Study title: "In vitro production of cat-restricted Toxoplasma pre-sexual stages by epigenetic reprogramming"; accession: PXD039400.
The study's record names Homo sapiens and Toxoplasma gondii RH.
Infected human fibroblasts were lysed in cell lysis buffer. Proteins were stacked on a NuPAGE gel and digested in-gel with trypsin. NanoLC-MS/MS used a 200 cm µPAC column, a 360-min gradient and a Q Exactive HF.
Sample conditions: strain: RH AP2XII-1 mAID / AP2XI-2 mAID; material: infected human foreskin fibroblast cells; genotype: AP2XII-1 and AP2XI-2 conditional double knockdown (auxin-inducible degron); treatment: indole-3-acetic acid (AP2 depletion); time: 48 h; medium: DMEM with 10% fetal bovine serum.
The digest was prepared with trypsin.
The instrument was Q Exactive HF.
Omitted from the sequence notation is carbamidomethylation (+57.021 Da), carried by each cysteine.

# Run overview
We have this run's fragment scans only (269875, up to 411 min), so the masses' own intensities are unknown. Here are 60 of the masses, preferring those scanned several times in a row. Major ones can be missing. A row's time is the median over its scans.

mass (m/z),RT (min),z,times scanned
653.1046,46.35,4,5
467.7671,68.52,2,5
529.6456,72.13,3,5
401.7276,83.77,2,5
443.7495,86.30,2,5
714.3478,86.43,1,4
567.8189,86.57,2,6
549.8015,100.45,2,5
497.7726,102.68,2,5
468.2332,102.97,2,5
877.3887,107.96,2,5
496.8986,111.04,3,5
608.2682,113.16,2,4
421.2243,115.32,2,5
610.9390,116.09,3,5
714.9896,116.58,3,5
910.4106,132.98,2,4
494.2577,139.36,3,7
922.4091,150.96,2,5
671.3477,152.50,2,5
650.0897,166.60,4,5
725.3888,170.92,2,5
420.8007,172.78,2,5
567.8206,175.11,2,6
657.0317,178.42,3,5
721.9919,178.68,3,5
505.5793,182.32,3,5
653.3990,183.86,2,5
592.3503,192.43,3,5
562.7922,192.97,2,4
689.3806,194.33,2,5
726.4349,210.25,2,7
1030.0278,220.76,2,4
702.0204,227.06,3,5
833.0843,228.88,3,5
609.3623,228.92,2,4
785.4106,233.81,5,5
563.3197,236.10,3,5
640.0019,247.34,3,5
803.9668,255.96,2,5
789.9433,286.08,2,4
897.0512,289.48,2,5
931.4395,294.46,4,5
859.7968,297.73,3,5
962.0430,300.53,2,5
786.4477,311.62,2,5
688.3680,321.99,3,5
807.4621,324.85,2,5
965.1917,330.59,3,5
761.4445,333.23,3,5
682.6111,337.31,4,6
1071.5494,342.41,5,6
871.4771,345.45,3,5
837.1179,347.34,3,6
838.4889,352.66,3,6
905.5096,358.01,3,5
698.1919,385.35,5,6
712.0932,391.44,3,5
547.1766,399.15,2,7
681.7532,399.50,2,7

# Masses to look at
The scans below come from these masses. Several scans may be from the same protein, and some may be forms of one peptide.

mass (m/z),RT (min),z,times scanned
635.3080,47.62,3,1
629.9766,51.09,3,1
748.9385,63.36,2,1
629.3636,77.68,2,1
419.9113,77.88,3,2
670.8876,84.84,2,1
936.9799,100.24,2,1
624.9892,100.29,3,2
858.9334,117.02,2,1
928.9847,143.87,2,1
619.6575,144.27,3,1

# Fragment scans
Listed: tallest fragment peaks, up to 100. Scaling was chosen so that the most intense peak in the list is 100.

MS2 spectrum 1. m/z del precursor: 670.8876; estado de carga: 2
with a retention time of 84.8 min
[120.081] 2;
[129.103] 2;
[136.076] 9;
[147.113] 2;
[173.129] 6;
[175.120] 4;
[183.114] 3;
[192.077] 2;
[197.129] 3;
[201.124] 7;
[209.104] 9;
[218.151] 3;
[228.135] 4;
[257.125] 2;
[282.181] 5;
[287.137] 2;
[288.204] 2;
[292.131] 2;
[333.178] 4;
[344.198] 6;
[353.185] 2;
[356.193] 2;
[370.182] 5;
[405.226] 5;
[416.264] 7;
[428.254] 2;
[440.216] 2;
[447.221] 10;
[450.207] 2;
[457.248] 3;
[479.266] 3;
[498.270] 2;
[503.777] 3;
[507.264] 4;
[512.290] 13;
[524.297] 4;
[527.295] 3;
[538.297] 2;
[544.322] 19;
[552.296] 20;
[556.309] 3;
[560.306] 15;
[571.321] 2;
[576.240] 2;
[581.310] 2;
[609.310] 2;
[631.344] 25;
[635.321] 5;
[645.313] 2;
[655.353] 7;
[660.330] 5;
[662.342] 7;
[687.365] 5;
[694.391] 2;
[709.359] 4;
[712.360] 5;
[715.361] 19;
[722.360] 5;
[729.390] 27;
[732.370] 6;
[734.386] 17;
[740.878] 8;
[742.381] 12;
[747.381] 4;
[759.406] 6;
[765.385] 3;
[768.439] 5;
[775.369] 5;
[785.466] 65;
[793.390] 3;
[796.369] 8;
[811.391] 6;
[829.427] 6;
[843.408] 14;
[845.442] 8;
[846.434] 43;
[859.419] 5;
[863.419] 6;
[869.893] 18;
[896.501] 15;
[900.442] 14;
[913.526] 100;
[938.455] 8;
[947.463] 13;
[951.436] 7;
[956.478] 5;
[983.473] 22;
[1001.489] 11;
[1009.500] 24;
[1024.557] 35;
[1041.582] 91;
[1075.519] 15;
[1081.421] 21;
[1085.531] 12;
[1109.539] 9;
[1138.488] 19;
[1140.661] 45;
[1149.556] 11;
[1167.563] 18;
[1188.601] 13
Top candidate: VTVQQLQQQIR (high)
Matched peaks: 913.526 y7, 1041.582 y8, 785.466 y6, 1140.661 y9, 1024.557 y8-NH3, 544.322 y4, 896.501 y7-NH3, 416.264 y3, 655.353 y5-NH3, 201.124 b2, 173.129 a2, 768.439 y6-NH3, 282.181 b3-H2O, 175.120 y1, 527.295 y4-NH3, 183.114 b2-H2O, 556.309 b5, 288.204 y2, 428.254 b4, 538.297 b5-H2O, 498.270 internal QQLQ, 356.193 internal VQQ

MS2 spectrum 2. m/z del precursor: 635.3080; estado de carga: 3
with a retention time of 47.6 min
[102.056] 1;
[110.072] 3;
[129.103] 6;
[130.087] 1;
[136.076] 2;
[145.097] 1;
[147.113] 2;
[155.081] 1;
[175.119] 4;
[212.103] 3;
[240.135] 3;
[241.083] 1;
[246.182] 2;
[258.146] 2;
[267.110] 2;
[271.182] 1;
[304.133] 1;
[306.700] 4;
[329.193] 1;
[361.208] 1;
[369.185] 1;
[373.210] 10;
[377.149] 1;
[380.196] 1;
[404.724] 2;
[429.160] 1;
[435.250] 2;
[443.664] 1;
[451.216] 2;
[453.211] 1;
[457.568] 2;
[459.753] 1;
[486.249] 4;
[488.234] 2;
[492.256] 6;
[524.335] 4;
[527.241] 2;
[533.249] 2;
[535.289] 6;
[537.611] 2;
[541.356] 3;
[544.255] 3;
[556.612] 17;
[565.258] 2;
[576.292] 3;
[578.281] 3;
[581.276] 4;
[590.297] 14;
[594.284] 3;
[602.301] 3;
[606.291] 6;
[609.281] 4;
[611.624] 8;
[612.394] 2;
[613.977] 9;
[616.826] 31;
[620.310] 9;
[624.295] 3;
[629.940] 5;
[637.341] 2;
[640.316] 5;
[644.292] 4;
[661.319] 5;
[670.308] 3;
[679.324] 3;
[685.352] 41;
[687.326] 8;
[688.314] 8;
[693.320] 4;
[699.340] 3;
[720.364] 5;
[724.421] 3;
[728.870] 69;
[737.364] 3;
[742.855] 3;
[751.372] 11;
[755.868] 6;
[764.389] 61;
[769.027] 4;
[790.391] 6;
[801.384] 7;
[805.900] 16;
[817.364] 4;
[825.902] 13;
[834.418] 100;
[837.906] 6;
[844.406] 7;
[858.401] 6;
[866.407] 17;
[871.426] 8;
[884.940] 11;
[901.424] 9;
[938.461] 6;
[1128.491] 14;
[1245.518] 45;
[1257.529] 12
Top candidate: ATGM[+15.9949]ASHYAEQEAPLRR (high)
Matched peaks: 834.418 y15-CH4SO^2+, 728.870 y12^2+, 764.389 y13^2+, 685.352 y11^2+, 616.826 y10^2+, 866.407 y15^2+, 805.900 y14-CH4SO^2+, 613.977 precursor-CH4SO^3+, 611.624 y16^3+, 535.289 y9^2+, 755.868 y13-NH3^2+, 837.906 y14^2+, 720.364 y12-NH3^2+, 175.119 y1, 306.700 y5^2+, 524.335 y4-NH3, 541.356 y4, 212.103 b3-H2O, 110.072 immonium H, 612.394 y5, 435.250 y7^2+, 136.076 immonium Y, 145.097 a2, 102.056 immonium E, 377.149 b4, 271.182 y4^2+, 155.081 b2-H2O

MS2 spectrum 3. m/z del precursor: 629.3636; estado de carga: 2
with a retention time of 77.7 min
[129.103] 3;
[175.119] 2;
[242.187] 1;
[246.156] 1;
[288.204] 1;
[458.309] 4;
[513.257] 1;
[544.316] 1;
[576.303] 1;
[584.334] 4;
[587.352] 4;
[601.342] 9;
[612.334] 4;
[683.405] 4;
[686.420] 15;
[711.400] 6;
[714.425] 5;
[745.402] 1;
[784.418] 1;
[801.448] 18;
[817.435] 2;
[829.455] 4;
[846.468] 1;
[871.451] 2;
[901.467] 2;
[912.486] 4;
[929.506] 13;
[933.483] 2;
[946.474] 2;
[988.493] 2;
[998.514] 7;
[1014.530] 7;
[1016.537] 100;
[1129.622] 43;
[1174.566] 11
Top candidate: KLSQDVEAVLR (high)
Matched peaks: 1016.537 y9, 1129.622 y10, 801.448 y7, 686.420 y6, 929.506 y8, 587.352 y5, 912.486 y8-NH3, 458.309 y4, 175.119 y1, 871.451 b8, 784.418 y7-NH3, 288.204 y2, 242.187 b2
Likely also present: VRPCVVYGGADIGQQIR, 3+, precursor 630.00. Ions: 601.342 y5, 711.400 b6, 714.425 y6, 829.455 y7, 1014.530 y10, 1174.566 b11

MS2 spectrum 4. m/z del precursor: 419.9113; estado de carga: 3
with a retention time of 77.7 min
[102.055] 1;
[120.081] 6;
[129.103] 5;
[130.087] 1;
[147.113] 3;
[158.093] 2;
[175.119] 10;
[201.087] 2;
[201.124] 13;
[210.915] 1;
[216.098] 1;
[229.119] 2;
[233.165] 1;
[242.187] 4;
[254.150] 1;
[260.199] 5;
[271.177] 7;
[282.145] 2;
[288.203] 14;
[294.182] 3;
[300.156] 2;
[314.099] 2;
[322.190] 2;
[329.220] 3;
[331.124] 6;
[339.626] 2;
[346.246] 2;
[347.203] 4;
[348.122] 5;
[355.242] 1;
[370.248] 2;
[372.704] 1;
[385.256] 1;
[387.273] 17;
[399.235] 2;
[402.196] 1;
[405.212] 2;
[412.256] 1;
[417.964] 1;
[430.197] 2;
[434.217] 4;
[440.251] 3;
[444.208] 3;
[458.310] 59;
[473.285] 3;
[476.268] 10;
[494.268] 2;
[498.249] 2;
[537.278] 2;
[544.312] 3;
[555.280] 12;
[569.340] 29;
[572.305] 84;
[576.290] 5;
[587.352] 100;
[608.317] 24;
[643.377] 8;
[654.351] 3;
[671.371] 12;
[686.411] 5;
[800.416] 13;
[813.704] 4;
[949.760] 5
Same neutral mass as scan 3, in a different charge state and at about the same time. Shared peaks include that scan's b2, y1, y2, y4 and y5.
Top candidate: KLSQDVEAVLR (high)
Matched peaks: 587.352 y5, 572.305 b5, 458.310 y4, 569.340 y5-H2O, 387.273 y3, 288.203 y2, 201.124 internal LS, 800.416 b7, 671.371 b6, 555.280 b5-NH3, 175.119 y1, 643.377 a6, 271.177 y2-NH3, 331.124 internal SQD, 242.187 b2, 544.312 a5, 329.220 b3, 294.182 y5^2+, 440.251 b4-NH3, 444.208 internal LSQD, 654.351 b6-NH3, 430.197 internal SQDV, 229.119 internal VE, 370.248 y3-NH3, 300.156 internal VEA, 158.093 y1-NH3, 282.145 internal VEA-H2O, 201.087 internal EA, 216.098 internal SQ, 102.055 immonium E

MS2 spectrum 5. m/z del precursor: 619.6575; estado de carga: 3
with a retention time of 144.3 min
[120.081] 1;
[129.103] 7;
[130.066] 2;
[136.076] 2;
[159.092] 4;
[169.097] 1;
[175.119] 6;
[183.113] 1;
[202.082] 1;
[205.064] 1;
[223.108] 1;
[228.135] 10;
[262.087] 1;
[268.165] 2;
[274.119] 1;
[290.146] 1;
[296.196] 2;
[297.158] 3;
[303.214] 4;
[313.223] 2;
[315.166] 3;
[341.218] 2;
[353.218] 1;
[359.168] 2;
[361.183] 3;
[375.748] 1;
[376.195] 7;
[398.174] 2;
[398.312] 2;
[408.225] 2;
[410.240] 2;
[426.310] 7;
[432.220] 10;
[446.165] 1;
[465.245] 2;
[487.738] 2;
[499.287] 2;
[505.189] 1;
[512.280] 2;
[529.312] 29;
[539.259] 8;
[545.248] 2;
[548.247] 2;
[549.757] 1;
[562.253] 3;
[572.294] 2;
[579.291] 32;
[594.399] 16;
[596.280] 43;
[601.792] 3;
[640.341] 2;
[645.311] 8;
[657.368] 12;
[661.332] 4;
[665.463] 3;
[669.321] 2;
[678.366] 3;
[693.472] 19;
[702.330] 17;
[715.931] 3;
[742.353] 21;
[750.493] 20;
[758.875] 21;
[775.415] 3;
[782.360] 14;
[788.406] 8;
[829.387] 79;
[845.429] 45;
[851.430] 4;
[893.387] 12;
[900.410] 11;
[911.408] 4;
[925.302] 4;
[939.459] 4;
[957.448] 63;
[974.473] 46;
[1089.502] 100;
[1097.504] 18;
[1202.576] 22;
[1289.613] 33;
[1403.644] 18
Top candidate: GVALLNSLDEGMQPEKR (high)
Matched peaks: 1089.502 y9, 957.448 y8-NH3, 974.473 y8, 845.429 y7, 1289.613 y11, 529.312 y4, 1202.576 y10, 758.875 y13^2+, 1403.644 y12, 702.330 y12^2+, 657.368 y5, 228.135 b3, 645.311 y11^2+, 788.406 y6, 129.103 a2, 175.119 y1, 303.214 y2, 601.792 y10^2+, 297.158 internal LNS-H2O, 315.166 internal LNS, 640.341 y5-NH3, 341.218 b4, 512.280 y4-NH3, 487.738 y8^2+, 545.248 y9^2+, 202.082 internal NS
Likely also present: KLALPAVGM[+15.9949]GASYFAADR, 3+, precursor 618.66. Ions: 290.146 y2, 313.223 b3, 361.183 y3, 426.310 b4, 432.220 y4, 579.291 y5, 594.399 b6, 742.353 y6, 829.387 y7

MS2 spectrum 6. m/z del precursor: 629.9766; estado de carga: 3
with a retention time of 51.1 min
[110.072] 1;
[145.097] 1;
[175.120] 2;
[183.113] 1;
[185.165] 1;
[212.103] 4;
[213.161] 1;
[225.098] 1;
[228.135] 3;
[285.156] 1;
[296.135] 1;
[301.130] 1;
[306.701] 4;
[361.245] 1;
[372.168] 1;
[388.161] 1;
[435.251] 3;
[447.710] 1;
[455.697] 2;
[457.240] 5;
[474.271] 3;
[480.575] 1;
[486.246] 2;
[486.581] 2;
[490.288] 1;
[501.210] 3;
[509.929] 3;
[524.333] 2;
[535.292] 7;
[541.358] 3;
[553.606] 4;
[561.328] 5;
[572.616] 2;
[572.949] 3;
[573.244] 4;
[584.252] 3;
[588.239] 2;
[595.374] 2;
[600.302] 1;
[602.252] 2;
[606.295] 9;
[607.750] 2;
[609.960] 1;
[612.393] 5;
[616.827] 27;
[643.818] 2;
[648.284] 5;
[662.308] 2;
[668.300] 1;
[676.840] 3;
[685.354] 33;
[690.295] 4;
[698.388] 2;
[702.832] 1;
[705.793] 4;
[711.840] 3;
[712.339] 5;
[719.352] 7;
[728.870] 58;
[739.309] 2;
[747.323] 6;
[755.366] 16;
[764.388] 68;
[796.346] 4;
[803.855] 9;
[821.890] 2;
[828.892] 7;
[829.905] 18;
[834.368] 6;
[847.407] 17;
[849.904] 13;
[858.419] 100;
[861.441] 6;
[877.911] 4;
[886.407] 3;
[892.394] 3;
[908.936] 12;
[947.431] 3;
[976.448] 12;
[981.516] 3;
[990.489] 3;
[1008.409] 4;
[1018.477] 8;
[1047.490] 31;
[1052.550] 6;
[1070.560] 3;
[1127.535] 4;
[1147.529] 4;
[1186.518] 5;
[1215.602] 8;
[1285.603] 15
Compared with scan 2, the neutral mass is about 15.99 Da lighter. Recurring here: scan 2's y5, y5^2+, y7^2+, y9^2+, y10^2+, y11^2+, y12^2+ and y13^2+. Moved by the same mass, divided by the ion's charge: scan 2's y14^2+ to 829.905, y15^2+ to 858.419, y16^3+ to 606.295.
Top candidate: ATGMASHYAEQEAPLRR (high)
Matched peaks: 858.419 y15^2+, 764.388 y13^2+, 728.870 y12^2+, 685.354 y11^2+, 616.827 y10^2+, 829.905 y14^2+, 849.904 y15-NH3^2+, 908.936 y16^2+, 606.295 y16^3+, 1215.602 y10-NH3, 535.292 y9^2+, 1052.550 y9-NH3, 612.393 y5, 306.701 y5^2+, 553.606 y14^3+, 212.103 b3-H2O, 676.840 y11-NH3^2+, 572.949 y15^3+ M+1, 981.516 y8-NH3, 541.358 y4, 501.210 b6-H2O, 435.251 y7^2+, 572.616 y15^3+, 524.333 y4-NH3, 175.120 y1, 595.374 y5-NH3, 225.098 internal SH, 388.161 internal SHY, 301.130 internal HY, 110.072 immonium H, 296.135 internal ASH, 372.168 internal HYA, 145.097 a2
Likely also present: LNFSHGTHEYHAETIK, 3+, precursor 628.64. Ions: 228.135 b2, 361.245 y3, 490.288 y4, 561.328 y5, 698.388 y6, 990.489 y8

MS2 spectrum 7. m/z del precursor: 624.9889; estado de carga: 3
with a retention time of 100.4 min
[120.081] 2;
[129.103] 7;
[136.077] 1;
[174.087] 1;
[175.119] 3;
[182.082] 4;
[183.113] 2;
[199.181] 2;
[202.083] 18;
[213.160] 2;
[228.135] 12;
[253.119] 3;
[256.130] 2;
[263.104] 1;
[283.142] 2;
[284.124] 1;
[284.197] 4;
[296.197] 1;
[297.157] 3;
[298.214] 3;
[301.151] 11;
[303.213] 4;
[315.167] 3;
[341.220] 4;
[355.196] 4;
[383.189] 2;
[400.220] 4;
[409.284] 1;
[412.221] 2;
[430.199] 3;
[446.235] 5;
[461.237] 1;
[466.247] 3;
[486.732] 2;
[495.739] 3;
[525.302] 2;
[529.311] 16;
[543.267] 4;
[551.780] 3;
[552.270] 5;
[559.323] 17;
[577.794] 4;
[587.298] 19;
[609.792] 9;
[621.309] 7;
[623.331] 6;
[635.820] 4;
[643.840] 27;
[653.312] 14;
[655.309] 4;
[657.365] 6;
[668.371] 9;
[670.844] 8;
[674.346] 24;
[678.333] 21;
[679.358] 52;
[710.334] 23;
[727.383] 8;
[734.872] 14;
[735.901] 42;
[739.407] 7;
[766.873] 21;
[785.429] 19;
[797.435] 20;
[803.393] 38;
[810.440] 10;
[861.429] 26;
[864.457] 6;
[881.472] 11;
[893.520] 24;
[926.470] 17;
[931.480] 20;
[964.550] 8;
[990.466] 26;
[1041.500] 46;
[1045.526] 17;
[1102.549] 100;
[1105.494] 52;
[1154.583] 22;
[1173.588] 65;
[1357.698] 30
Compared with scan 5, this peptide measures about 15.99 Da heavier. The peaks in common include scan 5's b3, b4, y1, y2, y4 and y5. Moved by the same mass, divided by the ion's charge: scan 5's y7 to 861.429, y8 to 990.466, y8^2+ to 495.739, y9 to 1105.494, y10^2+ to 609.792.
Top candidate: GVALLNSLDEGM[+15.9949]QPEKR (high)
Matched peaks: 1105.494 y9, 1041.500 y9-CH4SO, 861.429 y7, 990.466 y8, 710.334 y12^2+, 1154.583 y10-CH4SO, 678.333 y12-CH4SO^2+, 766.873 y13^2+, 926.470 y8-CH4SO, 529.311 y4, 734.872 y13-CH4SO^2+, 653.312 y11^2+, 228.135 b3, 609.792 y10^2+, 621.309 y11-CH4SO^2+, 129.103 a2, 657.365 y5, 303.213 y2, 355.196 internal PEK, 284.197 internal VAL, 577.794 y10-CH4SO^2+, 341.220 b4, 175.119 y1, 298.214 internal ALL, 297.157 internal LNS-H2O, 315.167 internal LNS, 495.739 y8^2+, 486.732 y8-H2O^2+
Likely also present: SNVVIALAGNKEDLAAER, 3+, precursor 624.01. Ions: 202.083 b2, 301.151 b3, 400.220 b4, 446.235 y4, 559.323 y5, 674.346 y6, 803.393 y7, 1045.526 y9, 1102.549 y10, 1173.588 y11

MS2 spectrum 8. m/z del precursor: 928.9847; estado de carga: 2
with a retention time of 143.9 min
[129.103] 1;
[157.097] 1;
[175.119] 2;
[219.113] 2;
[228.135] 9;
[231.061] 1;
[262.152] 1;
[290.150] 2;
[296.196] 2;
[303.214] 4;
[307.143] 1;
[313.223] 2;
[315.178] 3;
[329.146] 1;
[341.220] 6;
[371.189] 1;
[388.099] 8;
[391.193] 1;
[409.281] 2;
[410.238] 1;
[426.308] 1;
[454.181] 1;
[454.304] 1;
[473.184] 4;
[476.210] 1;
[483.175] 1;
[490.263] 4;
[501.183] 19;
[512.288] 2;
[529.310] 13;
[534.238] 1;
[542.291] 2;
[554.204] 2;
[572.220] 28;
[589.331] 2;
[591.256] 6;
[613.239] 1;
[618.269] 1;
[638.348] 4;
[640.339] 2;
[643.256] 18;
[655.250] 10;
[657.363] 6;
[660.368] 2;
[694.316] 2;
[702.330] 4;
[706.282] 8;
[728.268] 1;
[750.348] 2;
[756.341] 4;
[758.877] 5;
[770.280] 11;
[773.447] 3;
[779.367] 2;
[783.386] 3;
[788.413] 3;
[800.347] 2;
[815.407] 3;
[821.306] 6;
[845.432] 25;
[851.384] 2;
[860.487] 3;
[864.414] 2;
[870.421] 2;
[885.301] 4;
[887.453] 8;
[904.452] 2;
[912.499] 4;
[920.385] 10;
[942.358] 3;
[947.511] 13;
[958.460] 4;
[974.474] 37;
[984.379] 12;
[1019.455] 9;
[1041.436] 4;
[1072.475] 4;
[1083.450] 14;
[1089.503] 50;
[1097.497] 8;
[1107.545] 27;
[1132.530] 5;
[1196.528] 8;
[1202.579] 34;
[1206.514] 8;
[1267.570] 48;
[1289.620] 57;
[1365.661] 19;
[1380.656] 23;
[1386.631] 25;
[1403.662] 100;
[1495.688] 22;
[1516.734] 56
Same neutral mass as scan 5, in a different charge state and at about the same time. Recurring here: that scan's y7, y8, y9, y10, y11, y12, y12^2+ and y13^2+.
Top candidate: GVALLNSLDEGMQPEKR (high)
Matched peaks: 1403.662 y12, 1289.620 y11, 1516.734 y13, 1089.503 y9, 974.474 y8, 1202.579 y10, 845.432 y7, 1386.631 y12-NH3, 529.310 y4, 228.135 b3, 657.363 y5, 341.220 b4, 758.877 y13^2+, 1072.475 y9-NH3, 702.330 y12^2+, 638.348 b7-NH3, 303.214 y2, 788.413 y6, 313.223 a4, 175.119 y1, 512.288 y4-NH3, 640.339 y5-NH3, 426.308 a5, 157.097 b2, 129.103 a2, 454.304 b5

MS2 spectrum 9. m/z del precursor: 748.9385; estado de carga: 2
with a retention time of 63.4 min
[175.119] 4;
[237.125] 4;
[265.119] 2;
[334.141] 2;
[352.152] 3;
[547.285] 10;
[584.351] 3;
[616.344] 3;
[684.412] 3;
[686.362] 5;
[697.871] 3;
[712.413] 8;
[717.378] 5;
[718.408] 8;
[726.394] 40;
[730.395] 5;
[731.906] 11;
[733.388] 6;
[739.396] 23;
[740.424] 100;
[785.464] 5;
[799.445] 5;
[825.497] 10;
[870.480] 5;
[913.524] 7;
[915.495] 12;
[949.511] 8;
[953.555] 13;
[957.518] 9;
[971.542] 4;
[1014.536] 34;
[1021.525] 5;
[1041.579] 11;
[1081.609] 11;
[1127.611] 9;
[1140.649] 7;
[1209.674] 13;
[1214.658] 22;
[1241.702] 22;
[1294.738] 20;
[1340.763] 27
Against scan 1, this peptide measures about 156.10 Da heavier. Shared peaks include that scan's y1, y6, y7, y8 and y9. Shifted by that mass: scan 1's b4 to 584.351 (b5 here), b5 to 712.413 (b6 here).
Top candidate: RVTVQQLQQQIR (high)
Matched peaks: 740.424 precursor-NH3^2+, 1340.763 y11, 1241.702 y10, 953.555 b8, 1209.674 b10, 1041.579 y8, 1081.609 b9, 825.497 b7, 712.413 b6, 1140.649 y9, 913.524 y7, 785.464 y6, 175.119 y1, 584.351 b5, 684.412 a6

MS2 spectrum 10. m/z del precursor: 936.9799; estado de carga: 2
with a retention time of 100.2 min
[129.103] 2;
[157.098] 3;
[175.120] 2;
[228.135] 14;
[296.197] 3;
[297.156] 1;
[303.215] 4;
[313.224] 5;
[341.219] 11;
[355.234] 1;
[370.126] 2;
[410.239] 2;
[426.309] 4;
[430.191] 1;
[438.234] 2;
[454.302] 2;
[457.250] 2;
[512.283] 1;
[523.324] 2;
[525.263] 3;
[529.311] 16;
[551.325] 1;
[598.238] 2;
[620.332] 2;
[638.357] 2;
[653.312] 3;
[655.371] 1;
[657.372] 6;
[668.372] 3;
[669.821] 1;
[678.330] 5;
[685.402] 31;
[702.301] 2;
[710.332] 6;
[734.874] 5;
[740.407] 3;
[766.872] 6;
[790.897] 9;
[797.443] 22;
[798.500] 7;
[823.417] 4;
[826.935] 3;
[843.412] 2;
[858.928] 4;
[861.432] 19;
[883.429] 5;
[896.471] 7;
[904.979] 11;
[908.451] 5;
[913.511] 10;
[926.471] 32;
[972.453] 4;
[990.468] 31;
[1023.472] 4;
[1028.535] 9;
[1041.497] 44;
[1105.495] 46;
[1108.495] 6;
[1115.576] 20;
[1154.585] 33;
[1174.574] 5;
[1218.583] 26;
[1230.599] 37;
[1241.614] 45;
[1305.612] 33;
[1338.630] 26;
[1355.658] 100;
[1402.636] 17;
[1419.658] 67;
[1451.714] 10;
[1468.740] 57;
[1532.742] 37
The same neutral mass as scan 7, in a different charge state and at about the same time. Recurring here: scan 7's y4, y5, y7, y8, y9, y11^2+, y12^2+ and y13^2+.
Top candidate: GVALLNSLDEGM[+15.9949]QPEKR (high)
Matched peaks: 1355.658 y12-CH4SO, 1419.658 y12, 1468.740 y13-CH4SO, 1105.495 y9, 1241.614 y11-CH4SO, 1041.497 y9-CH4SO, 1532.742 y13, 1154.585 y10-CH4SO, 1305.612 y11, 926.471 y8-CH4SO, 990.468 y8, 1218.583 y10, 861.432 y7, 1402.636 y12-NH3, 529.311 y4, 228.135 b3, 904.979 precursor-CH4SO^2+, 341.219 b4, 710.332 y12^2+, 766.872 y13^2+, 657.372 y5, 313.224 a4, 678.330 y12-CH4SO^2+, 734.874 y13-CH4SO^2+, 823.417 y14^2+, 303.215 y2, 858.928 y15^2+, 426.309 a5, 972.453 y8-H2O, 826.935 y15-CH4SO^2+, 653.312 y11^2+, 740.407 y6-CH4SO, 157.098 b2, 175.120 y1, 843.412 y7-H2O, 638.357 b7-NH3, 129.103 a2, 454.302 b5, 551.325 b6-NH3, 430.191 internal NSLD, 512.283 y4-NH3

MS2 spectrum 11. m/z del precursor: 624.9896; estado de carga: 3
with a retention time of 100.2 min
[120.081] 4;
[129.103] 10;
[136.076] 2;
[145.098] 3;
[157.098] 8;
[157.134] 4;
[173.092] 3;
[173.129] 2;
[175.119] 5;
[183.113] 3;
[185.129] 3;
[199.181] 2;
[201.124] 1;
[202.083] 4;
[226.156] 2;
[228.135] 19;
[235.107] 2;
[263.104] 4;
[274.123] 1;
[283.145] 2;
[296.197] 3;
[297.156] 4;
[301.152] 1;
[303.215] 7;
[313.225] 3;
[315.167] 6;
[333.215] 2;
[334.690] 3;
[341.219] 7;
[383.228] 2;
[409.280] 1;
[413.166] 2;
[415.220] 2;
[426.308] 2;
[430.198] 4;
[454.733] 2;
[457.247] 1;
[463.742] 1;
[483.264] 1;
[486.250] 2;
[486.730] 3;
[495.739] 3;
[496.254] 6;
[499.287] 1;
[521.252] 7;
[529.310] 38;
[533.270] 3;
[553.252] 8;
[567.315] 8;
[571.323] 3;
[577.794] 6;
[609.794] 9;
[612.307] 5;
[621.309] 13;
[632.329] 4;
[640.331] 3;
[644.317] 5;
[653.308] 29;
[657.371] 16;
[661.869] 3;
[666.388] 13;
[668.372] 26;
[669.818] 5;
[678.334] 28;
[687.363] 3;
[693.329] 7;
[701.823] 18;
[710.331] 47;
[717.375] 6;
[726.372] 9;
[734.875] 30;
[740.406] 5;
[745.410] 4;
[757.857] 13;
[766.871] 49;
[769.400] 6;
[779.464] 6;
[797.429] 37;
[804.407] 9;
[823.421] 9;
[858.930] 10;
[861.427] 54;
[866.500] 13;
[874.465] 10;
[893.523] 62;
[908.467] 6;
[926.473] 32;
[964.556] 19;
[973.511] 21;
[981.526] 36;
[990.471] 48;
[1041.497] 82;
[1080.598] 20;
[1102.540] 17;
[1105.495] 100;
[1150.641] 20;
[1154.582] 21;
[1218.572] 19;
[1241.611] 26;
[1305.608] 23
Same neutral mass as scan 10, at another charge and at about the same time. Shared peaks include that scan's y9, y10, y11, y11^2+, y12^2+, y13^2+, y14^2+ and y15^2+.
Top candidate: GVALLNSLDEGM[+15.9949]QPEKR (high)
Matched peaks: 1105.495 y9, 1041.497 y9-CH4SO, 861.427 y7, 766.871 y13^2+, 990.471 y8, 710.331 y12^2+, 529.310 y4, 797.429 y7-CH4SO, 926.473 y8-CH4SO, 734.875 y13-CH4SO^2+, 653.308 y11^2+, 678.334 y12-CH4SO^2+, 1241.611 y11-CH4SO, 1305.608 y11, 1154.582 y10-CH4SO, 1218.572 y10, 228.135 b3, 701.823 y12-NH3^2+, 657.371 y5, 621.309 y11-CH4SO^2+, 129.103 a2, 858.930 y15^2+, 804.407 y6, 823.421 y14^2+, 609.794 y10^2+, 553.252 y9^2+, 157.098 b2, 303.215 y2, 521.252 y9-CH4SO^2+, 341.219 b4, 577.794 y10-CH4SO^2+, 908.467 y16^2+, 315.167 internal LNS, 740.406 y6-CH4SO, 175.119 y1, 297.156 internal LNS-H2O, 430.198 internal NSLD, 202.083 internal NS, 157.134 internal AL-CO, 495.739 y8^2+, 185.129 internal AL, 313.225 a4, 183.113 internal SL-H2O, 486.730 y8-H2O^2+, 173.129 internal SL-CO, 463.742 y8-CH4SO^2+, 201.124 internal SL

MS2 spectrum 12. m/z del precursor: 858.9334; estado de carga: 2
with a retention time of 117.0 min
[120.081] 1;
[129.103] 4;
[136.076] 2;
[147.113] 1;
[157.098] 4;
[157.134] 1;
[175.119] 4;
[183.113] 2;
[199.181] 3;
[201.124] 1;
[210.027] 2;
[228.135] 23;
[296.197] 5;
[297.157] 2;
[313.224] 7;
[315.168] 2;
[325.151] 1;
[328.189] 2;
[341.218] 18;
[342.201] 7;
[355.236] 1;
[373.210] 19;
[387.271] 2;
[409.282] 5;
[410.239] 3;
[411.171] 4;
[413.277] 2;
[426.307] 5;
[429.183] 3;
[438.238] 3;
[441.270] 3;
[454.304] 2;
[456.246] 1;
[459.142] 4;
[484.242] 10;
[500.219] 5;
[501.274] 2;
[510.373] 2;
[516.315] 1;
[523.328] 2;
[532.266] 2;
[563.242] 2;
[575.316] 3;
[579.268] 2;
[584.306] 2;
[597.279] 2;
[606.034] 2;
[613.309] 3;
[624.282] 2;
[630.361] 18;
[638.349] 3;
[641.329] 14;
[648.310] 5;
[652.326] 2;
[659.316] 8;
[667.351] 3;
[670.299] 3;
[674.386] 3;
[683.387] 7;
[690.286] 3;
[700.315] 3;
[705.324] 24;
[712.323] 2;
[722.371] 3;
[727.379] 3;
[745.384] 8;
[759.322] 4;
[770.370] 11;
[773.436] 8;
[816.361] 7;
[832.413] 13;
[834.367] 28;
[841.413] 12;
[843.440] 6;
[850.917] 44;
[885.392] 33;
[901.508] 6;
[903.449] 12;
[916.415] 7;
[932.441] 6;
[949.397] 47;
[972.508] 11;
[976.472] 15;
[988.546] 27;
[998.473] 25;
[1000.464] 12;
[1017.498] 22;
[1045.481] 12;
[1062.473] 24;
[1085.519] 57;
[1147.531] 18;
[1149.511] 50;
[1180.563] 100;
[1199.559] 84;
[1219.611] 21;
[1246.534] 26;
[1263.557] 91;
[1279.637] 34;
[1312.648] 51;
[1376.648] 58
Against scan 7, this peptide measures about 156.09 Da lighter. Recurring here: that scan's b3 and b4. Shifted by that mass: scan 7's y4 to 373.210 (y3 here), y5 to 501.274 (y4 here), y7 to 705.324 (y6 here), y8 to 834.367 (y7 here), y9 to 949.397 (y8 here).
Top candidate: GVALLNSLDEGM[+15.9949]QPEK (high)
Matched peaks: 1263.557 y11, 1199.559 b12-NH3, 1376.648 y12, 1085.519 y10-CH4SO, 1312.648 y12-CH4SO, 1149.511 y10, 949.397 y8, 885.392 y8-CH4SO, 834.367 y7, 1246.534 y11-NH3, 1062.473 y9, 705.324 y6, 228.135 b3, 373.210 y3, 341.218 b4, 641.329 y6-CH4SO, 770.370 y7-CH4SO, 484.242 y4-NH3, 313.224 a4, 816.361 y7-H2O, 426.307 a5, 648.310 y5, 129.103 a2, 157.098 b2, 638.349 b7-NH3, 584.306 y5-CH4SO, 297.157 internal LNS-H2O, 501.274 y4, 183.113 internal SL-H2O, 454.304 b5, 315.168 internal LNS, 147.113 y1, 201.124 internal SL

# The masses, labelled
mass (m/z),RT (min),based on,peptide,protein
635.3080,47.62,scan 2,ATGM[+15.9949]ASHYAEQEAPLRR,FUSE-binding protein 2 / KH-type splicing regulatory protein (A0A7J6JZ78)
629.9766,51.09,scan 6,ATGMASHYAEQEAPLRR,FUSE-binding protein 2 / KH-type splicing regulatory protein (A0A7J6JZ78)
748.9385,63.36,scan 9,RVTVQQLQQQIR,FUSE-binding protein 2 / KH-type splicing regulatory protein (A0A7J6JZ78)
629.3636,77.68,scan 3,KLSQDVEAVLR,FUSE-binding protein 2 / KH-type splicing regulatory protein (A0A7J6JZ78)
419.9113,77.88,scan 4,KLSQDVEAVLR,FUSE-binding protein 2 / KH-type splicing regulatory protein (A0A7J6JZ78)
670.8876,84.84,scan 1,VTVQQLQQQIR,FUSE-binding protein 2 / KH-type splicing regulatory protein (A0A7J6JZ78)
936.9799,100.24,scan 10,GVALLNSLDEGM[+15.9949]QPEKR,FUSE-binding protein 2 / KH-type splicing regulatory protein (A0A7J6JZ78)
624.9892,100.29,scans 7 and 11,GVALLNSLDEGM[+15.9949]QPEKR,FUSE-binding protein 2 / KH-type splicing regulatory protein (A0A7J6JZ78)
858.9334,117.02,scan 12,GVALLNSLDEGM[+15.9949]QPEK,FUSE-binding protein 2 / KH-type splicing regulatory protein (A0A7J6JZ78)
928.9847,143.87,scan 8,GVALLNSLDEGMQPEKR,FUSE-binding protein 2 / KH-type splicing regulatory protein (A0A7J6JZ78)
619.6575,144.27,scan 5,GVALLNSLDEGMQPEKR,FUSE-binding protein 2 / KH-type splicing regulatory protein (A0A7J6JZ78)

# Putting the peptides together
- Scans 1, 2, 3, 4, 5, 6, 7, 8, 9, 10, 11 and 12: 6 peptides of FUSE-binding protein 2 / KH-type splicing regulatory protein (TGRH88_055920, A0A7J6JZ78, Toxoplasma gondii). These scans cover residues 99-115, 138-148, 168-179 and 379-395 of its 941 residues.